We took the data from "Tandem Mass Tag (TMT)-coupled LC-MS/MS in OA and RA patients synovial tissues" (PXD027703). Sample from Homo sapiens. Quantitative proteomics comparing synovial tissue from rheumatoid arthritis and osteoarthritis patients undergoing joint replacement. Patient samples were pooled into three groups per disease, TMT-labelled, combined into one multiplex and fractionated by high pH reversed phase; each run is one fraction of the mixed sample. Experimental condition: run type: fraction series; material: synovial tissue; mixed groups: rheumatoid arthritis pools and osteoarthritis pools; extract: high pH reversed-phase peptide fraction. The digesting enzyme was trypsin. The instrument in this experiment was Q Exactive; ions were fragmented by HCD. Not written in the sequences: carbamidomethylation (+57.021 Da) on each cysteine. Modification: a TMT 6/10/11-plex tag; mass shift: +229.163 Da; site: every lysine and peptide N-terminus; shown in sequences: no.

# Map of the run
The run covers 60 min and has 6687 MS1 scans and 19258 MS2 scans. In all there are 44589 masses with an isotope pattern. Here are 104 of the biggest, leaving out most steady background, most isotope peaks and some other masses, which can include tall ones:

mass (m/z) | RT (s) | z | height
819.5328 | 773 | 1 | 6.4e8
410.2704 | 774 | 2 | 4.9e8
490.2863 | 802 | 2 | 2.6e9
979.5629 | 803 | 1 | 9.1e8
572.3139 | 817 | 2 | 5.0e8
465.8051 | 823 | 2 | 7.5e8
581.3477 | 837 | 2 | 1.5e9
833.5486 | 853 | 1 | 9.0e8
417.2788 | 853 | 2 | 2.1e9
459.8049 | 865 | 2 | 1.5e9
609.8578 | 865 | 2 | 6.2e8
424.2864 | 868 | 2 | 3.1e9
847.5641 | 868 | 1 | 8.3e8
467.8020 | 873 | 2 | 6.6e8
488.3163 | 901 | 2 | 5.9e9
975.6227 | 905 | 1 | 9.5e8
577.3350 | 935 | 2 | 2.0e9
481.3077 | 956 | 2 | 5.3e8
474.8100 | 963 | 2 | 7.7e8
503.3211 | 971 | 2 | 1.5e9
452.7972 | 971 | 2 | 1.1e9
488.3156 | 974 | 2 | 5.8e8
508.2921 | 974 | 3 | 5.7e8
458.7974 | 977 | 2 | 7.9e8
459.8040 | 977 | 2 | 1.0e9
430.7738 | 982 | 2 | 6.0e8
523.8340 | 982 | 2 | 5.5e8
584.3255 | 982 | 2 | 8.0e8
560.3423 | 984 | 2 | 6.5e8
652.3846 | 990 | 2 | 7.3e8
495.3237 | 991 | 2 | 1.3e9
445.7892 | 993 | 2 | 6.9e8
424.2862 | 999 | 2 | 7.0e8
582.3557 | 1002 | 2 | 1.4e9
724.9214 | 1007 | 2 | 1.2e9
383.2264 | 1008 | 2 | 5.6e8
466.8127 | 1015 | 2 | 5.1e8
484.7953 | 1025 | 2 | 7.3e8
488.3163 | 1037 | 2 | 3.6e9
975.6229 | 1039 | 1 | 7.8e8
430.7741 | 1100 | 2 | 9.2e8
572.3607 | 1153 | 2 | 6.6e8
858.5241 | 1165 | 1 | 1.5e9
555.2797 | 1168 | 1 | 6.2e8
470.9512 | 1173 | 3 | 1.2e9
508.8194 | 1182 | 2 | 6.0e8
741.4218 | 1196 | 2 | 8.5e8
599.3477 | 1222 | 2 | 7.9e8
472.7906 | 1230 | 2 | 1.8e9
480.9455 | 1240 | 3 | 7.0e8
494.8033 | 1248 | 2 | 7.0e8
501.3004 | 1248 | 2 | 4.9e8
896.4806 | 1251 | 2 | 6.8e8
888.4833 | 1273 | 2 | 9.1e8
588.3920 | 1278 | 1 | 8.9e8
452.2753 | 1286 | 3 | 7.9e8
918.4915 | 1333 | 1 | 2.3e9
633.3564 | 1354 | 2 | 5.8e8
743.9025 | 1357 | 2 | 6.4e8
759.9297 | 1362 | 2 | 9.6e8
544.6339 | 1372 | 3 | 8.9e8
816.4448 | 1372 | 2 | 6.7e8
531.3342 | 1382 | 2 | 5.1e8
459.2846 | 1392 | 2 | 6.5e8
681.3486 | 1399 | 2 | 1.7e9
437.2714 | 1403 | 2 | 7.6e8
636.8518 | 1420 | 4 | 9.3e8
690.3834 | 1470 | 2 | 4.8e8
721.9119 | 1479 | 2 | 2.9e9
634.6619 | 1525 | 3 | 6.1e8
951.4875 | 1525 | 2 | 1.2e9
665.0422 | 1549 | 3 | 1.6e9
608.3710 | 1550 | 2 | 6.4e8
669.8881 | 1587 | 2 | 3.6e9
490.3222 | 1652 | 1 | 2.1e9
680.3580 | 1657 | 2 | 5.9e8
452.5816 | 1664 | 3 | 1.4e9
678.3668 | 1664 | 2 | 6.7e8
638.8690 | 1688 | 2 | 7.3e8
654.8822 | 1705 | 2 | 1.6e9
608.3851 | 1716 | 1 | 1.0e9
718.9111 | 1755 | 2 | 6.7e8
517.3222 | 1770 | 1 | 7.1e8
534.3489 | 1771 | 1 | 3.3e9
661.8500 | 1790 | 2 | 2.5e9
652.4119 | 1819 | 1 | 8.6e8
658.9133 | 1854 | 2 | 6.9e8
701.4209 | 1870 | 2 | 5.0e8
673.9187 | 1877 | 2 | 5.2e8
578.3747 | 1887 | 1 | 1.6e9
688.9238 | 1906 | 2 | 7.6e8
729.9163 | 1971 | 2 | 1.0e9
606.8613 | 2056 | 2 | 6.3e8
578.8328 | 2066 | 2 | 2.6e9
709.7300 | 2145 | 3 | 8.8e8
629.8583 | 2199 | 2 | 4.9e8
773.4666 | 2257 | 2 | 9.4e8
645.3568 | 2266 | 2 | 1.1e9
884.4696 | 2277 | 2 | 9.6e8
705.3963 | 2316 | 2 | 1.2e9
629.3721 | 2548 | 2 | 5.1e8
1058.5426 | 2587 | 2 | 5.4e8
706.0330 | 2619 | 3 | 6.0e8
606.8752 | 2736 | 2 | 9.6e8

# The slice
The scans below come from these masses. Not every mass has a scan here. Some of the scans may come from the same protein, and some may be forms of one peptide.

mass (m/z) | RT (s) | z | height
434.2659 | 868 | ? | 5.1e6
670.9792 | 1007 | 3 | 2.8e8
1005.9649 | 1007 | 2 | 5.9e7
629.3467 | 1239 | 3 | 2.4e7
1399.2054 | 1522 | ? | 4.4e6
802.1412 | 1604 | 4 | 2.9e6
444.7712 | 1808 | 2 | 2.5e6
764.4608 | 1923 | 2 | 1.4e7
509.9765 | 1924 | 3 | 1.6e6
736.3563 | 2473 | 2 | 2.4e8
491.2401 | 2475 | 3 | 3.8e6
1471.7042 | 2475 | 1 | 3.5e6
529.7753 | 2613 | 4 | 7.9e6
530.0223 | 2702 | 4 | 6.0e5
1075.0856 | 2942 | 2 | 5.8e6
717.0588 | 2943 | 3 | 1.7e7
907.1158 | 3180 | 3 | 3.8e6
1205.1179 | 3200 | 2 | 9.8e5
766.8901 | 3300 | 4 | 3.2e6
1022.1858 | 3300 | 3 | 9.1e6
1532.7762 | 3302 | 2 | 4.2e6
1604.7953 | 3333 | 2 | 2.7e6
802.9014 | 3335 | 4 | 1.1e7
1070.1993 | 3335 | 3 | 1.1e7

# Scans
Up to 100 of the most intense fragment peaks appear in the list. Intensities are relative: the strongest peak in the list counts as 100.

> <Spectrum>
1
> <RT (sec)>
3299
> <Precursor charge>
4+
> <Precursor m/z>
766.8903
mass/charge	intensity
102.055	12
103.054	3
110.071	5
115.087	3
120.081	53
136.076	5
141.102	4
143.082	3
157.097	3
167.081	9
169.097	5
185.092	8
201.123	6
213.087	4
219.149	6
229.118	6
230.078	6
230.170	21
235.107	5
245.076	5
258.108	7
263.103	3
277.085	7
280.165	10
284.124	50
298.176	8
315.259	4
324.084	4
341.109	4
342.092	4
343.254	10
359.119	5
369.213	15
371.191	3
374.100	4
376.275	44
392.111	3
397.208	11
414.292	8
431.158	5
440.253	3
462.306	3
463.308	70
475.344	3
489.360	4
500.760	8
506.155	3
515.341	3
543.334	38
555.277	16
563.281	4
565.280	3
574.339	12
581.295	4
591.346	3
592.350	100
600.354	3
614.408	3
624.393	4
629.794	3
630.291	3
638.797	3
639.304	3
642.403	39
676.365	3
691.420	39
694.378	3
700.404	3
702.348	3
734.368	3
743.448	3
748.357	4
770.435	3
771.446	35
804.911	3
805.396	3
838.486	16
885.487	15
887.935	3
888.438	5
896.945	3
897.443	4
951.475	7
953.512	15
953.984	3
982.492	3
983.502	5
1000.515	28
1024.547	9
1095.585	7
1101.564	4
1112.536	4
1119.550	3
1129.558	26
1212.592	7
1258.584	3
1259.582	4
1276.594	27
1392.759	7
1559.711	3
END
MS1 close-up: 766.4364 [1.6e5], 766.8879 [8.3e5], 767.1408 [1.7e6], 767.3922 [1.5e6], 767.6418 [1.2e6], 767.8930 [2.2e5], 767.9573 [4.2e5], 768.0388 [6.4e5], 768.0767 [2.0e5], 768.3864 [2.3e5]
Marked peaks:
* 376.275 = y1
* 463.308 = y2
* 592.350 = y3
* 691.420 = y4
* 838.486 = y5
* 953.512 = y6
* 1024.547 = y7
* 1095.585 = y8
* 1392.759 = y11
* 343.254 = b1
* 414.292 = b2
* 543.334 = b3
* 642.403 = b4
* 771.446 = b5
* 885.487 = b6
* 1000.515 = b7
* 1129.558 = b8
* 1276.594 = b9
* 1559.711 = b12
* 574.339 = y3-H2O
* 624.393 = b4-H2O
* 1112.536 = b8-NH3
* 1212.592 = b9-CH4SO
* 1258.584 = b9-H2O
* 315.259 = a1
* 515.341 = a3
* 614.408 = a4
* 743.448 = a5
* 1101.564 = a8
* 115.087 = int(AA-CO)
* 141.102 = int(PA-CO)
* 143.082 = int(AA)
* 157.097 = int(PS-CO)
* 167.081 = int(PS-H2O)
* 169.097 = int(PA)
* 185.092 = int(PS)
* 201.123 = int(SL)
* 229.118 = int(EV)
* 230.078 = int(ND)
* 235.107 = int(DF-CO)
* 245.076 = int(DE)
* 258.108 = int(AAD)
* 263.103 = int(DF)
* 277.085 = int(EM(ox))
* 280.165 = int(LPS-H2O)
* 284.124 = int(PAD)
* 298.176 = int(LPS)
* 341.109 = int(END-H2O)
* 359.119 = int(END)
* 369.213 = int(PSLA)
* 371.191 = int(LAAD)
* 374.100 = int(DEM(ox)-H2O)
* 392.111 = int(DEM(ox))
* 397.208 = int(PADL)
* 431.158 = int(M(ox)PAD)
* 440.253 = int(PSLAA)
* 506.155 = int(NDEM(ox))
* 555.277 = int(PSLAAD)
* 581.295 = int(PADLPS)
* 102.055 = immonium E
* 120.081 = immonium F
* 230.170 = tag ion
* 1259.582 = b9-H2O isotope
Leading candidate: IAEVENDEM(ox)PADLPSLAADFVESK
Confidence: very high, 99%
Not ruled out: -

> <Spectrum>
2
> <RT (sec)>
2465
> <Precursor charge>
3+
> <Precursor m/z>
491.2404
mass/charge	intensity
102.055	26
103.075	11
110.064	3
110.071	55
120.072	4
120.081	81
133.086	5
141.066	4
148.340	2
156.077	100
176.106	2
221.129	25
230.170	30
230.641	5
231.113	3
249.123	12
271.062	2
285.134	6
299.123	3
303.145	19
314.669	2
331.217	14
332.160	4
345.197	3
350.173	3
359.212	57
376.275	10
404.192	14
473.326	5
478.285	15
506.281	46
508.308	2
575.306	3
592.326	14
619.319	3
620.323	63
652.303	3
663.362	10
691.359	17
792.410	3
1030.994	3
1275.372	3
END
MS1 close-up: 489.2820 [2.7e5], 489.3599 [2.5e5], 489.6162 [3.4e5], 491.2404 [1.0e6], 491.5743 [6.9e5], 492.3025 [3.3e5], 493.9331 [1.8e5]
Marked peaks:
* 156.077 = y1
* 303.145 = y2
* 404.192 = y3
* 652.303 = y5
* 359.212 = b1
* 506.281 = b2
* 620.323 = b3
* 691.359 = b4
* 285.134 = y2-H2O
* 331.217 = a1
* 478.285 = a2
* 592.326 = a3
* 663.362 = a4
* 221.129 = int(TF-CO)
* 231.113 = int(TF-H2O)
* 249.123 = int(TF)
* 332.160 = int(TFT-H2O)
* 350.173 = int(TFT)
* 102.055 = immonium E
* 110.071 = immonium H
* 120.081 = immonium F
* 230.170 = tag ion
Leading candidate: EFNAETFTFH
Confidence: very high, 99%
Not ruled out: -

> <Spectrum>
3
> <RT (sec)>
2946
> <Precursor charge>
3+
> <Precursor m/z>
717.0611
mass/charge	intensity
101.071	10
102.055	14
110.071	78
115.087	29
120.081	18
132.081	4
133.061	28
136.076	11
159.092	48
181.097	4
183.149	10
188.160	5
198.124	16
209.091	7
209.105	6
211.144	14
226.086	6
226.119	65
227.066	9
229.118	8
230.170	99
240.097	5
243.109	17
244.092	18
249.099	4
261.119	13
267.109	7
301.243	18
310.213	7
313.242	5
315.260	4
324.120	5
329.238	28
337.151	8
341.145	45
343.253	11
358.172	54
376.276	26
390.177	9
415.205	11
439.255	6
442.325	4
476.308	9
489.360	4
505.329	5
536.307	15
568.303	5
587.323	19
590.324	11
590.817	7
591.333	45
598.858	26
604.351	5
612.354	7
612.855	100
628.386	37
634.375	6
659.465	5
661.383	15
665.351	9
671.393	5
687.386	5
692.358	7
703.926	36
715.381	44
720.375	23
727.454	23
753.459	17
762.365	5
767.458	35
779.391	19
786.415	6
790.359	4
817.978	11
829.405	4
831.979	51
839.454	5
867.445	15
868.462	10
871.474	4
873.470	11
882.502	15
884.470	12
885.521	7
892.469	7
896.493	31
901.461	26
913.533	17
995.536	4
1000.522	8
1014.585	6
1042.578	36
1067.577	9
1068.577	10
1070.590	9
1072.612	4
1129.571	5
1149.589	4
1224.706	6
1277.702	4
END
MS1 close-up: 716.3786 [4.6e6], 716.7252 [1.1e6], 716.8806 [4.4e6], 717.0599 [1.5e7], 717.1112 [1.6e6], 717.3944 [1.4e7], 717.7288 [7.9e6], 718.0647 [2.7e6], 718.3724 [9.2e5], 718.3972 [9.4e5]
Marked peaks:
* 133.061 = y1
* 261.119 = y2
* 358.172 = y3
* 329.238 = b1
* 476.308 = b2
* 591.333 = b3
* 720.375 = b4
* 867.445 = b5
* 1224.706 = b6
* 612.855 = b6++
* 661.383 = b7++
* 767.458 = b9++
* 831.979 = b10++
* 896.493 = b11++
* 243.109 = y2-H2O
* 244.092 = y2-NH3
* 341.145 = y3-NH3
* 301.243 = a1
* 839.454 = a5
* 310.213 = int(PLV)
* 439.255 = int(PLVE)
* 634.375 = int(EFK)
* 665.351 = int(PLVEEP)
* 101.071 = immonium Q
* 102.055 = immonium E
* 120.081 = immonium F
* 230.170 = tag ion
Leading candidate: VFDEFKPLVEEPQN
Confidence: very high, 99%
Not ruled out: -

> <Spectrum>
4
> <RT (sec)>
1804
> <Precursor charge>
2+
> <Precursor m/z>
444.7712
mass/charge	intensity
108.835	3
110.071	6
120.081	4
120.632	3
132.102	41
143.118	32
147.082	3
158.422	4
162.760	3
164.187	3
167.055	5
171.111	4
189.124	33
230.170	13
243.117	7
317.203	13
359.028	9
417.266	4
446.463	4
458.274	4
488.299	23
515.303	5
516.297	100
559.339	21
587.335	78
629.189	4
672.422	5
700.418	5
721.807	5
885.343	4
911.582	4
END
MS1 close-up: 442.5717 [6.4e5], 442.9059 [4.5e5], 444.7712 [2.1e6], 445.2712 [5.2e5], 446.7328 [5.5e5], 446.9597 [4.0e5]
Marked peaks:
* 132.102 = y1
* 189.124 = y2
* 317.203 = b1
* 516.297 = b3
* 587.335 = b4
* 700.418 = b5
* 171.111 = y2-H2O
* 417.266 = a2
* 488.299 = a3
* 559.339 = a4
* 672.422 = a5
* 230.170 = tag ion
Leading candidate: SQAALGL
Confidence: high, 95%
Not ruled out: -

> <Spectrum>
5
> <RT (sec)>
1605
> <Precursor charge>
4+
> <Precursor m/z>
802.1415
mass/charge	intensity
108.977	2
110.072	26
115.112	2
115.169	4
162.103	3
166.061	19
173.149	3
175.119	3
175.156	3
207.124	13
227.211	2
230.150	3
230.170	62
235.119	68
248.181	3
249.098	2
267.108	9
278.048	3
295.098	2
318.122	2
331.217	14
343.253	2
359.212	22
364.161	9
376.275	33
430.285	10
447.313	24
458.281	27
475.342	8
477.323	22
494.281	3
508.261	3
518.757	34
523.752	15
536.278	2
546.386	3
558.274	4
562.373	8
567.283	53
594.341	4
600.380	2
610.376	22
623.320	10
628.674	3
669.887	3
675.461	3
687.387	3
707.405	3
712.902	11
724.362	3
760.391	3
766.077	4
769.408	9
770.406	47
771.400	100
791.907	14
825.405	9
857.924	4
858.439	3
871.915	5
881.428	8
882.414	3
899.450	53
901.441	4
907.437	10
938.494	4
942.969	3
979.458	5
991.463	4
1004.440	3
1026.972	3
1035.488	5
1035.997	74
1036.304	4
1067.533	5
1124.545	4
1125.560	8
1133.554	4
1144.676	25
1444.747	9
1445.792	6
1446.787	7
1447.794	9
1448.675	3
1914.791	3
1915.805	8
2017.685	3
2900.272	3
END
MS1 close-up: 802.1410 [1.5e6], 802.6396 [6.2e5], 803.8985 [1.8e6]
Marked peaks:
* 376.275 = y1
* 447.313 = y2
* 610.376 = y3
* 770.406 = y4
* 899.450 = y5
* 518.757 = y6++
* 1133.554 = y7
* 567.283 = y7++
* 331.217 = b1
* 494.281 = b2
* 623.320 = b3
* 724.362 = b4
* 825.405 = b5
* 938.494 = b6
* 1067.533 = b7
* 712.902 = b8++
* 430.285 = y2-NH3
* 881.428 = y5-H2O
* 882.414 = y5-NH3
* 558.274 = y7-H2O++
* 364.161 = int(PHE)
* 110.072 = immonium H
* 230.170 = tag ion
Leading candidate: TYETTLEKCCAAADPHECYAK
Confidence: very high, 99%
Not ruled out: -

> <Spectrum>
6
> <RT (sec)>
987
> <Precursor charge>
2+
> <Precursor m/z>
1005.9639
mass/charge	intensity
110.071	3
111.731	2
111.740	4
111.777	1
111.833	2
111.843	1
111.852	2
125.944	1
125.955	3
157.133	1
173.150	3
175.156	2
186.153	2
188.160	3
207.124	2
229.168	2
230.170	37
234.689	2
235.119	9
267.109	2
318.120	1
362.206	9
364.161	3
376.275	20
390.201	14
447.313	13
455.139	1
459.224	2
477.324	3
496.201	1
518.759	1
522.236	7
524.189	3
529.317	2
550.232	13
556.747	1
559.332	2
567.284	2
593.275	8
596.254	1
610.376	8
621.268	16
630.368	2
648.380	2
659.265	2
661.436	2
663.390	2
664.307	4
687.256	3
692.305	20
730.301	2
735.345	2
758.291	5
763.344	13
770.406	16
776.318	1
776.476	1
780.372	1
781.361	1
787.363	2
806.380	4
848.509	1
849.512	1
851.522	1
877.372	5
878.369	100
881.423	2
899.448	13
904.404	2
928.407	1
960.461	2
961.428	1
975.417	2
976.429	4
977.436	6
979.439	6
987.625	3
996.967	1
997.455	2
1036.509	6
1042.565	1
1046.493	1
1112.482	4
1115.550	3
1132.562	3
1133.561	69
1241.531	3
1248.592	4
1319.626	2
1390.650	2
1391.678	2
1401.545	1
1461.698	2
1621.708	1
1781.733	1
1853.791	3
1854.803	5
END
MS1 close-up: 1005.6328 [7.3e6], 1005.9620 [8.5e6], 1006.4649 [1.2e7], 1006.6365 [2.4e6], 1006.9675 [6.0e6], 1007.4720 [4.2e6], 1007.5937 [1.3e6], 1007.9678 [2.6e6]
Relative to scan 5, this peptide measures about 1194.62 Da lighter. Shared peaks include scan 5's y1, y2, y3, y4, y5, y6++, y7 and y7++.
Marked peaks:
* 376.275 = y1
* 447.313 = y2
* 610.376 = y3
* 770.406 = y4
* 899.448 = y5
* 1036.509 = y6
* 518.759 = y6++
* 1133.561 = y7
* 567.284 = y7++
* 1248.592 = y8
* 1319.626 = y9
* 1390.650 = y10
* 1461.698 = y11
* 390.201 = b1
* 550.232 = b2
* 621.268 = b3
* 692.305 = b4
* 763.344 = b5
* 878.369 = b6
* 975.417 = b7
* 1112.482 = b8
* 556.747 = b8++
* 1241.531 = b9
* 1401.545 = b10
* 1115.550 = y7-H2O
* 362.206 = a1
* 522.236 = a2
* 593.275 = a3
* 664.307 = a4
* 735.345 = a5
* 996.967 = p-H2O++
* 997.455 = p-NH3++
* 207.124 = int(PH-CO)
* 235.119 = int(PH)
* 267.109 = int(HE)
* 364.161 = int(PHE)
* 524.189 = int(PHEC)
* 687.256 = int(PHECY)
* 758.291 = int(PHECYA)
* 110.071 = immonium H
* 230.170 = tag ion
Leading candidate: CCAAADPHECYAK
Confidence: very high, 99%
Not ruled out: -

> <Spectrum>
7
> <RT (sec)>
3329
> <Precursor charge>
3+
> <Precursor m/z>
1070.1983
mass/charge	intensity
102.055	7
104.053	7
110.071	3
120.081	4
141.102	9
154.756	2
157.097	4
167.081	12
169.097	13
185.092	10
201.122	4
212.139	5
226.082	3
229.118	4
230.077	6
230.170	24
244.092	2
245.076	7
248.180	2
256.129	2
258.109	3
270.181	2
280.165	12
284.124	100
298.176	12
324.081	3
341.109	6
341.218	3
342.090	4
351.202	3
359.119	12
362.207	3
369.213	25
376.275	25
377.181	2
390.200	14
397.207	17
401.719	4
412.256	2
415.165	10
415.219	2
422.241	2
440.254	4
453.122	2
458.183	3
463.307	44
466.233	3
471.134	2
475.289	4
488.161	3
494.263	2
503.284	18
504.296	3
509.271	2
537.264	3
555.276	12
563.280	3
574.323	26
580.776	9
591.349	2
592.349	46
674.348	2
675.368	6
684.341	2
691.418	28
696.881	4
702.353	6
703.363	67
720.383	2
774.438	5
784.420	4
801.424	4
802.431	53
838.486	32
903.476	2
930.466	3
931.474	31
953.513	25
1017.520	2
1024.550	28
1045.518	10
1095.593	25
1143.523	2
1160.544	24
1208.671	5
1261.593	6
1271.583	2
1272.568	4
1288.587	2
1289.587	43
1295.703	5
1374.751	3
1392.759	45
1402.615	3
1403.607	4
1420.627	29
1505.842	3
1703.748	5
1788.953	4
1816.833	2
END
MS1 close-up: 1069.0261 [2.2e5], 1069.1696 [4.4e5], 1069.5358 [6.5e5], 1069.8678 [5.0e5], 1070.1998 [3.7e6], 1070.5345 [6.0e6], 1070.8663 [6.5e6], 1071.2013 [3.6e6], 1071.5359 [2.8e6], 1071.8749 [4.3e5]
Against scan 1, this peptide measures about 144.04 Da heavier. Recurring here: scan 1's y2, y3, y4, y5, y6, y7, y8 and y11. Moved by the same mass: that scan's b9 to 1420.627 (b10 here), b12 to 1703.748 (b13 here).
Marked peaks:
* 376.275 = y1
* 463.307 = y2
* 592.349 = y3
* 691.418 = y4
* 838.486 = y5
* 953.513 = y6
* 1024.550 = y7
* 1095.593 = y8
* 1208.671 = y9
* 1295.703 = y10
* 1392.759 = y11
* 696.881 = y11++
* 1505.842 = y12
* 1788.953 = y15
* 390.200 = b1
* 503.284 = b2
* 574.323 = b3
* 703.363 = b4
* 802.431 = b5
* 931.474 = b6
* 1045.518 = b7
* 1160.544 = b8
* 1289.587 = b9
* 1420.627 = b10
* 1703.748 = b13
* 1816.833 = b14
* 1374.751 = y11-H2O
* 784.420 = b5-H2O
* 1143.523 = b8-NH3
* 1271.583 = b9-H2O
* 1272.568 = b9-NH3
* 1402.615 = b10-H2O
* 1403.607 = b10-NH3
* 362.207 = a1
* 475.289 = a2
* 675.368 = a4
* 774.438 = a5
* 903.476 = a6
* 1017.520 = a7
* 1261.593 = a9
* 141.102 = int(PA-CO)
* 157.097 = int(PS-CO)
* 167.081 = int(PS-H2O)
* 169.097 = int(PA)
* 185.092 = int(PS)
* 201.122 = int(SL)
* 226.082 = int(EN-H2O)
* 229.118 = int(EV)
* 230.077 = int(ND)
* 244.092 = int(EN)
* 245.076 = int(DE)
* 258.109 = int(AAD)
* 280.165 = int(LPS-H2O)
* 284.124 = int(PAD)
* 298.176 = int(LPS)
* 341.109 = int(END-H2O)
* 359.119 = int(END)
* 369.213 = int(PSLA)
* 397.207 = int(PADL)
* 415.165 = int(MPAD)
* 488.161 = int(ENDE)
* 494.263 = int(PADLP)
* 555.276 = int(PSLAAD)
* 102.055 = immonium E
* 104.053 = immonium M
* 120.081 = immonium F
* 230.170 = tag ion
Leading candidate: CIAEVENDEMPADLPSLAADFVESK
Confidence: very high, 99%
Not ruled out: -

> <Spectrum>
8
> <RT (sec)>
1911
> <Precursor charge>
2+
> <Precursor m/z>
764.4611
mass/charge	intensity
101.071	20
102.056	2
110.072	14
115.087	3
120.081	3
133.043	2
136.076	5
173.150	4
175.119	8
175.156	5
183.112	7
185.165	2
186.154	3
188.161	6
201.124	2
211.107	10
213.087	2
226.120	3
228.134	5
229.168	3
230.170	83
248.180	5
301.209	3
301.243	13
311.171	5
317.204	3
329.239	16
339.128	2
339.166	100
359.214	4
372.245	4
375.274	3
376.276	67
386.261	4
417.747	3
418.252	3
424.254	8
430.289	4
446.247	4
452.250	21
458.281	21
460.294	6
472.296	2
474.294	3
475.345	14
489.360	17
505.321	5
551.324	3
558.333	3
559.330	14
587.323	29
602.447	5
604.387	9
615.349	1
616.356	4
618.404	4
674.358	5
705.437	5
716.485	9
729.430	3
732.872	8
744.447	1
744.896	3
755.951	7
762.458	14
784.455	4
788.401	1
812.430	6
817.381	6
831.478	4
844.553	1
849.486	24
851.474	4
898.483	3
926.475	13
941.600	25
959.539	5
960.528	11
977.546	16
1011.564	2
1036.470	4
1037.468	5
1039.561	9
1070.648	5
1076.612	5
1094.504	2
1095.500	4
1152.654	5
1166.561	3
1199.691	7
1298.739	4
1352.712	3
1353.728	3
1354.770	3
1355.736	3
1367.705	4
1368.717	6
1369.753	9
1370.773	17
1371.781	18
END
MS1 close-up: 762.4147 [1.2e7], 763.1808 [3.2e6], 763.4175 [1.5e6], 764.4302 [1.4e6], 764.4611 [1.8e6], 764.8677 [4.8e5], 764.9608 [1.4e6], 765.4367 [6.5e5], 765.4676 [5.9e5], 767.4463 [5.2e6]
Marked peaks:
* 376.276 = y1
* 489.360 = y2
* 602.447 = y3
* 716.485 = y4
* 844.553 = y5
* 941.600 = y6
* 1070.648 = y7
* 1199.691 = y8
* 329.239 = b1
* 458.281 = b2
* 587.323 = b3
* 812.430 = b5
* 926.475 = b6
* 1039.561 = b7
* 1152.654 = b8
* 301.243 = a1
* 430.289 = a2
* 559.330 = a3
* 898.483 = a6
* 1011.564 = a7
* 755.951 = p-NH3++
* 101.071 = immonium Q
* 102.056 = immonium E
* 230.170 = tag ion
Leading candidate: VEEPQNLIK
Confidence: very high, 99%
Not ruled out: -

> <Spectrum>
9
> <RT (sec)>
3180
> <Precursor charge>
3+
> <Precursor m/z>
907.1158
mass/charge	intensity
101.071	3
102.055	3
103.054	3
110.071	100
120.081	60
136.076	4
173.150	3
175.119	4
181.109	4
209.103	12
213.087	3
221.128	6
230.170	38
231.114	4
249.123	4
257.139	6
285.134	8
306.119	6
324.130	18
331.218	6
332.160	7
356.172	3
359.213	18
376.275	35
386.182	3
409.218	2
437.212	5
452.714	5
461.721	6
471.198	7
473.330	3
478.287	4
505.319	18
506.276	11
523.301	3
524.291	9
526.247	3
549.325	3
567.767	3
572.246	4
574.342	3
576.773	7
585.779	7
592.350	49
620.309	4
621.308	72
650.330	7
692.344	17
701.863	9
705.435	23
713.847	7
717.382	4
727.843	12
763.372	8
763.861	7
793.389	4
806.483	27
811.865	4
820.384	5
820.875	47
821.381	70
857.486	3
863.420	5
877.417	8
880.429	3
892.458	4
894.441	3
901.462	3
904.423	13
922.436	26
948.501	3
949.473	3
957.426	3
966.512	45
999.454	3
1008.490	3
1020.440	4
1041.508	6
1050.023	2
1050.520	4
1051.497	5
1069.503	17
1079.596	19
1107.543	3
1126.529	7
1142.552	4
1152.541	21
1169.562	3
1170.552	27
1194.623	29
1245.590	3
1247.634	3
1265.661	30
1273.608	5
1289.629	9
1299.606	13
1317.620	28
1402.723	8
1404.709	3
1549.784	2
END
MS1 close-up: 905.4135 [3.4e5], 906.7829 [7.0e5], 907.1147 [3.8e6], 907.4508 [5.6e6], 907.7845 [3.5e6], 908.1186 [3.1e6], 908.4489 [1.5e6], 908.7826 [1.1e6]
Marked peaks:
* 376.275 = y1
* 505.319 = y2
* 592.350 = y3
* 705.435 = y4
* 806.483 = y5
* 966.512 = y6
* 1079.596 = y7
* 1194.623 = y8
* 1265.661 = y9
* 1402.723 = y10
* 701.863 = y10++
* 1549.784 = y11
* 1050.023 = y16++
* 1107.543 = y17++
* 359.213 = b1
* 506.276 = b2
* 621.308 = b3
* 692.344 = b4
* 821.381 = b5
* 922.436 = b6
* 1069.503 = b7
* 1170.552 = b8
* 1317.620 = b9
* 727.843 = b10++
* 820.875 = b12++
* 877.417 = b13++
* 957.426 = b14++
* 574.342 = y3-H2O
* 948.501 = y6-H2O
* 1041.508 = y16-NH3++
* 904.423 = b6-H2O
* 1051.497 = b7-H2O
* 1152.541 = b8-H2O
* 1299.606 = b9-H2O
* 811.865 = b12-H2O++
* 331.218 = a1
* 478.287 = a2
* 793.389 = a5
* 894.441 = a6
* 1142.552 = a8
* 1289.629 = a9
* 181.109 = int(HA-CO)
* 209.103 = int(HA)
* 221.128 = int(TF-CO)
* 231.114 = int(TF-H2O)
* 249.123 = int(TF)
* 257.139 = int(FH-CO)
* 285.134 = int(FH)
* 324.130 = int(HAD)
* 356.172 = int(FHA)
* 386.182 = int(TFH)
* 437.212 = int(HADI)
* 471.198 = int(FHAD)
* 102.055 = immonium E
* 110.071 = immonium H
* 120.081 = immonium F
* 230.170 = tag ion
* 1050.520 = y16++ isotope
Leading candidate: EFN(deam)AETFTFHADICTLSEK
Confidence: very high, 99%
Not ruled out: -

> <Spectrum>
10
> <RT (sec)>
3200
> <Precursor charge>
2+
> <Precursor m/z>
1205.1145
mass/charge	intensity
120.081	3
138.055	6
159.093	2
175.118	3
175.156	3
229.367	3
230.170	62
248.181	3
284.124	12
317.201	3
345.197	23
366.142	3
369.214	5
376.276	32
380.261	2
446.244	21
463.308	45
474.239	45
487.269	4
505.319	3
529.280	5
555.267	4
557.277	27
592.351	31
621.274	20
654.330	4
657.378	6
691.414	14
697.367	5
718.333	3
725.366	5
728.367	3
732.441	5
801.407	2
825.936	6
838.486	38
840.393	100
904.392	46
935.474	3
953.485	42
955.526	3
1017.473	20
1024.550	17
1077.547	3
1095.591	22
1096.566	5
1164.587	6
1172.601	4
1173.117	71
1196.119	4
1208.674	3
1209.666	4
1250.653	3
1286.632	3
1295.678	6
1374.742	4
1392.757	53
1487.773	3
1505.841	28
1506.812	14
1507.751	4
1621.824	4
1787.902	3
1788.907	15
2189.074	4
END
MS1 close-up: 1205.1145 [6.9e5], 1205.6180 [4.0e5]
Compared with scan 1, the neutral mass is about 655.32 Da lighter. Shared peaks include scan 1's y1, y2, y3, y4, y5, y7, y8 and y11. Shifted by that mass: scan 1's b7 to 345.197 (b1 here), b8 to 474.239 (b2 here), b9 to 621.274 (b3 here), b12 to 904.392 (b6 here).
Marked peaks:
* 376.276 = y1
* 463.308 = y2
* 592.351 = y3
* 691.414 = y4
* 838.486 = y5
* 1024.550 = y7
* 1095.591 = y8
* 1208.674 = y9
* 1392.757 = y11
* 1505.841 = y12
* 345.197 = b1
* 474.239 = b2
* 621.274 = b3
* 718.333 = b4
* 904.392 = b6
* 1017.473 = b7
* 1374.742 = y11-H2O
* 557.277 = b3-CH4SO
* 654.330 = b4-CH4SO
* 725.366 = b5-CH4SO
* 840.393 = b6-CH4SO
* 1250.653 = b10-CH4SO
* 1507.751 = b13-CH4SO
* 317.201 = a1
* 446.244 = a2
* 1173.117 = p-CH4SO++
* 1196.119 = p-H2O++
* 284.124 = int(PAD)
* 369.214 = int(PSLA)
* 120.081 = immonium F
* 230.170 = tag ion
Leading candidate: DEM(ox)PADLPSLAADFVESK
Confidence: very high, 99%
Not ruled out: -

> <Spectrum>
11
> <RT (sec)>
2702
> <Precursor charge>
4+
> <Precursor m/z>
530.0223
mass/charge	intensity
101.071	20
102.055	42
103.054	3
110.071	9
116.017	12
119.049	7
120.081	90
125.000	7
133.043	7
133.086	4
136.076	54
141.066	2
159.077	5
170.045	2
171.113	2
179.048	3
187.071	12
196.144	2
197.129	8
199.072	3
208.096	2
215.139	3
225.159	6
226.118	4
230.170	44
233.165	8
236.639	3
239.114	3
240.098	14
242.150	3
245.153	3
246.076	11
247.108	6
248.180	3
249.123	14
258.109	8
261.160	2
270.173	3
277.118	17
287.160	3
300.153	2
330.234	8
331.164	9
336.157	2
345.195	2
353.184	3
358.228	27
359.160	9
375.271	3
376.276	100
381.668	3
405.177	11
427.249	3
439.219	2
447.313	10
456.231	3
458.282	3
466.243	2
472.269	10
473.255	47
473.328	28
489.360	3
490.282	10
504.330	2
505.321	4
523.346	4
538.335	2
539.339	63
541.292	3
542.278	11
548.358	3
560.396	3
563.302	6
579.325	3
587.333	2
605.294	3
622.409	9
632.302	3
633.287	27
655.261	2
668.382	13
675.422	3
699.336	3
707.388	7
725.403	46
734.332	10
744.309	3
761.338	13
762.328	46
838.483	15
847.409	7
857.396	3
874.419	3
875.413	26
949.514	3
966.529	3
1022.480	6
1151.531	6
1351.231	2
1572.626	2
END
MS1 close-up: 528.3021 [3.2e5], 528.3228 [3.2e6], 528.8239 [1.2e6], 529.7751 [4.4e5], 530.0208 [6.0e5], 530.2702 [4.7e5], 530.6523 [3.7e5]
Marked peaks:
* 376.276 = y1
* 539.339 = y2
* 270.173 = y2++
* 668.382 = y3
* 725.403 = y4
* 838.483 = y5
* 358.228 = b1
* 473.255 = b2
* 633.287 = b3
* 762.328 = b4
* 875.413 = b5
* 1022.480 = b6
* 1151.531 = b7
* 707.388 = y4-H2O
* 949.514 = y6-NH3
* 456.231 = b2-NH3
* 857.396 = b5-H2O
* 330.234 = a1
* 605.294 = a3
* 734.332 = a4
* 159.077 = int(GE-CO)
* 171.113 = int(LG)
* 187.071 = int(GE)
* 233.165 = int(LF-CO)
* 240.098 = int(EQ-H2O)
* 242.150 = int(QL)
* 249.123 = int(FE-CO)
* 258.109 = int(EQ)
* 261.160 = int(LF)
* 277.118 = int(FE)
* 300.153 = int(LGE)
* 405.177 = int(FEQ)
* 101.071 = immonium Q
* 102.055 = immonium E
* 120.081 = immonium F
* 133.043 = immonium C(cam)
* 136.076 = immonium Y
* 230.170 = tag ion
Leading candidate: QN(deam)CELFEQLGEYK
Confidence: very high, 99%
Not ruled out: -

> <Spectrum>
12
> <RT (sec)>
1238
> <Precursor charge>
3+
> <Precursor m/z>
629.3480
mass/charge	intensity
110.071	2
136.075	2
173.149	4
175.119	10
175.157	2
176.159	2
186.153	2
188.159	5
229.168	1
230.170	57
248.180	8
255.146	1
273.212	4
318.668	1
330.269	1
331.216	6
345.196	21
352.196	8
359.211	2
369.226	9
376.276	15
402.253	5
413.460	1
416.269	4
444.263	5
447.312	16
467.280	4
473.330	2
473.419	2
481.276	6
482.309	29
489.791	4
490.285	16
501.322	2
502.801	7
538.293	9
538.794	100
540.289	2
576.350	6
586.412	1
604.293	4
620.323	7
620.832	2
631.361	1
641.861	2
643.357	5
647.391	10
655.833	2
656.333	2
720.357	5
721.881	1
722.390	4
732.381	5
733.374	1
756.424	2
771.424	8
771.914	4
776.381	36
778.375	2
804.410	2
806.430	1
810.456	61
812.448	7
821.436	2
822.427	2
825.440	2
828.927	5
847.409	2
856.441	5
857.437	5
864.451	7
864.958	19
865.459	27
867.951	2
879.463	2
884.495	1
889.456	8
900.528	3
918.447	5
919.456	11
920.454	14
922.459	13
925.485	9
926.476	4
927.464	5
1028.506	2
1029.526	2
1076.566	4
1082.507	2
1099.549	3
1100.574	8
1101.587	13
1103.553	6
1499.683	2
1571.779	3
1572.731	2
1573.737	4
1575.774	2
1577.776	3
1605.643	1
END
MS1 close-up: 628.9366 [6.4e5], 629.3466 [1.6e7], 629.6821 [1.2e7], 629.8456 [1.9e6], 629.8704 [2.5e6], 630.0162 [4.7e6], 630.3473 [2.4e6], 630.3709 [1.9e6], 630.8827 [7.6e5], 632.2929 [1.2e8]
Marked peaks:
* 376.276 = y1
* 447.312 = y2
* 576.350 = y3
* 647.391 = y4
* 810.456 = y5
* 925.485 = y6
* 641.861 = y7++
* 721.881 = y8++
* 771.424 = y9++
* 345.196 = b1
* 444.263 = b2
* 604.293 = b3
* 481.276 = b4++
* 1076.566 = b5
* 538.794 = b5++
* 620.323 = b6++
* 655.833 = b7++
* 720.357 = b8++
* 416.269 = a2
* 136.075 = immonium Y
* 230.170 = tag ion
* 656.333 = b7++ isotope
Leading candidate: DVCKN(deam)YAEAK
Confidence: very high, 99%
Not ruled out: -

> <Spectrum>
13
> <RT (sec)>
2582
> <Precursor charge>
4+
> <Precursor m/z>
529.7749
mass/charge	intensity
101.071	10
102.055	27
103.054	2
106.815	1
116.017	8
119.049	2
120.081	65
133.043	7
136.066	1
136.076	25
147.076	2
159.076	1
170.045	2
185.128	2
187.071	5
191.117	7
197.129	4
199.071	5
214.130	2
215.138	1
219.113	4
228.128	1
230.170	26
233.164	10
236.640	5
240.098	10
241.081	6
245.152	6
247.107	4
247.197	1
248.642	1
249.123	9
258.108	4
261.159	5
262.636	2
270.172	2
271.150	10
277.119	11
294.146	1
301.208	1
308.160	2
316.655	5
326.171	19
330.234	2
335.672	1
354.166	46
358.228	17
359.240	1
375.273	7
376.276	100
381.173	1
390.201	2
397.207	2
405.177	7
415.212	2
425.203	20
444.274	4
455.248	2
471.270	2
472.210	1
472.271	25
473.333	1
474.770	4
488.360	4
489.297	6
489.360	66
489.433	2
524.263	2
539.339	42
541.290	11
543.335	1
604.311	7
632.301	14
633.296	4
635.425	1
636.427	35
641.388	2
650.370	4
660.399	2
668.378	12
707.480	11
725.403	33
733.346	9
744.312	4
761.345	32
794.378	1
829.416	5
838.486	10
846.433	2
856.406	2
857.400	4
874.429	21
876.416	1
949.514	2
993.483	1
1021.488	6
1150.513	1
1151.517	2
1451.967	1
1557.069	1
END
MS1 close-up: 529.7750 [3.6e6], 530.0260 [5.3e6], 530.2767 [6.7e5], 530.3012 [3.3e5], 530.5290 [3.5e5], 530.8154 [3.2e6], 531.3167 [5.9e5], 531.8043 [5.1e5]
Against scan 11, this peptide measures about 0.99 Da lighter. The peaks in common include scan 11's b1, y1, y2, y2++, y3, y4 and y5. Shifted by that mass: scan 11's b2 to 472.271, b3 to 632.301, b4 to 761.345, b5 to 874.429, b6 to 1021.488.
Marked peaks:
* 376.276 = y1
* 539.339 = y2
* 270.172 = y2++
* 668.378 = y3
* 725.403 = y4
* 838.486 = y5
* 358.228 = b1
* 472.271 = b2
* 632.301 = b3
* 761.345 = b4
* 874.429 = b5
* 1021.488 = b6
* 650.370 = y3-H2O
* 949.514 = y6-NH3
* 474.770 = y6-H2O++
* 455.248 = b2-NH3
* 744.312 = b4-NH3
* 857.400 = b5-NH3
* 330.234 = a1
* 444.274 = a2
* 604.311 = a3
* 733.346 = a4
* 846.433 = a5
* 159.076 = int(GE-CO)
* 187.071 = int(GE)
* 233.164 = int(LF-CO)
* 240.098 = int(EQ-H2O)
* 249.123 = int(FE-CO)
* 258.108 = int(EQ)
* 261.159 = int(LF)
* 277.119 = int(FE)
* 390.201 = int(ELF)
* 405.177 = int(FEQ)
* 101.071 = immonium Q
* 102.055 = immonium E
* 120.081 = immonium F
* 133.043 = immonium C(cam)
* 136.076 = immonium Y
* 230.170 = tag ion
Leading candidate: QNCELFEQLGEYK
Confidence: very high, 99%
Not ruled out: -

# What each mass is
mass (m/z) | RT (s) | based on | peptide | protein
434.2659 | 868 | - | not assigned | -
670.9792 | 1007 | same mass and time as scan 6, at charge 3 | CCAAADPHECYAK | ALB
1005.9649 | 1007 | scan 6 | CCAAADPHECYAK | ALB
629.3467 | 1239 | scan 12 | DVCKN(deam)YAEAK | ALB
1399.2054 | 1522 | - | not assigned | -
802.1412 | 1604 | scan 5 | TYETTLEKCCAAADPHECYAK | ALB
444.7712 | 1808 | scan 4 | SQAALGL | ALB
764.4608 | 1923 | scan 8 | VEEPQNLIK | ALB
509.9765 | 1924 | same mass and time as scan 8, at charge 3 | VEEPQNLIK | ALB
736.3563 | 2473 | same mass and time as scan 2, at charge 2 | EFNAETFTFH | ALB
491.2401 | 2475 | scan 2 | EFNAETFTFH | ALB
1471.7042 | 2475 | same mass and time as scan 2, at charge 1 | EFNAETFTFH | ALB
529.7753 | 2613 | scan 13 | QNCELFEQLGEYK | ALB
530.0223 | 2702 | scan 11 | QN(deam)CELFEQLGEYK | ALB
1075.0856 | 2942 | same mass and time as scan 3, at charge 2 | VFDEFKPLVEEPQN | ALB
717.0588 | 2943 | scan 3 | VFDEFKPLVEEPQN | ALB
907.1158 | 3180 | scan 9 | EFN(deam)AETFTFHADICTLSEK | ALB
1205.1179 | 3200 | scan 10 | DEM(ox)PADLPSLAADFVESK | ALB
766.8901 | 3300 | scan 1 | IAEVENDEM(ox)PADLPSLAADFVESK | ALB
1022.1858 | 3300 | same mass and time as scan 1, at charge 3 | IAEVENDEM(ox)PADLPSLAADFVESK | ALB
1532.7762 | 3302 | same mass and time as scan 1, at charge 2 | IAEVENDEM(ox)PADLPSLAADFVESK | ALB
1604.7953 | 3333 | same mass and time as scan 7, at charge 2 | CIAEVENDEMPADLPSLAADFVESK | ALB
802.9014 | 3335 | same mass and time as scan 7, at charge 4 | CIAEVENDEMPADLPSLAADFVESK | ALB
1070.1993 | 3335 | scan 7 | CIAEVENDEMPADLPSLAADFVESK | ALB

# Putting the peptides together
- Scans 1, 2, 3, 4, 5, 6, 7, 8, 9, 10, 11, 12 and 13: 12 peptides of Albumin (ALB, P02768). These scans cover residues 313-347, 376-426, 525-543 and 603-609 of its 609 residues.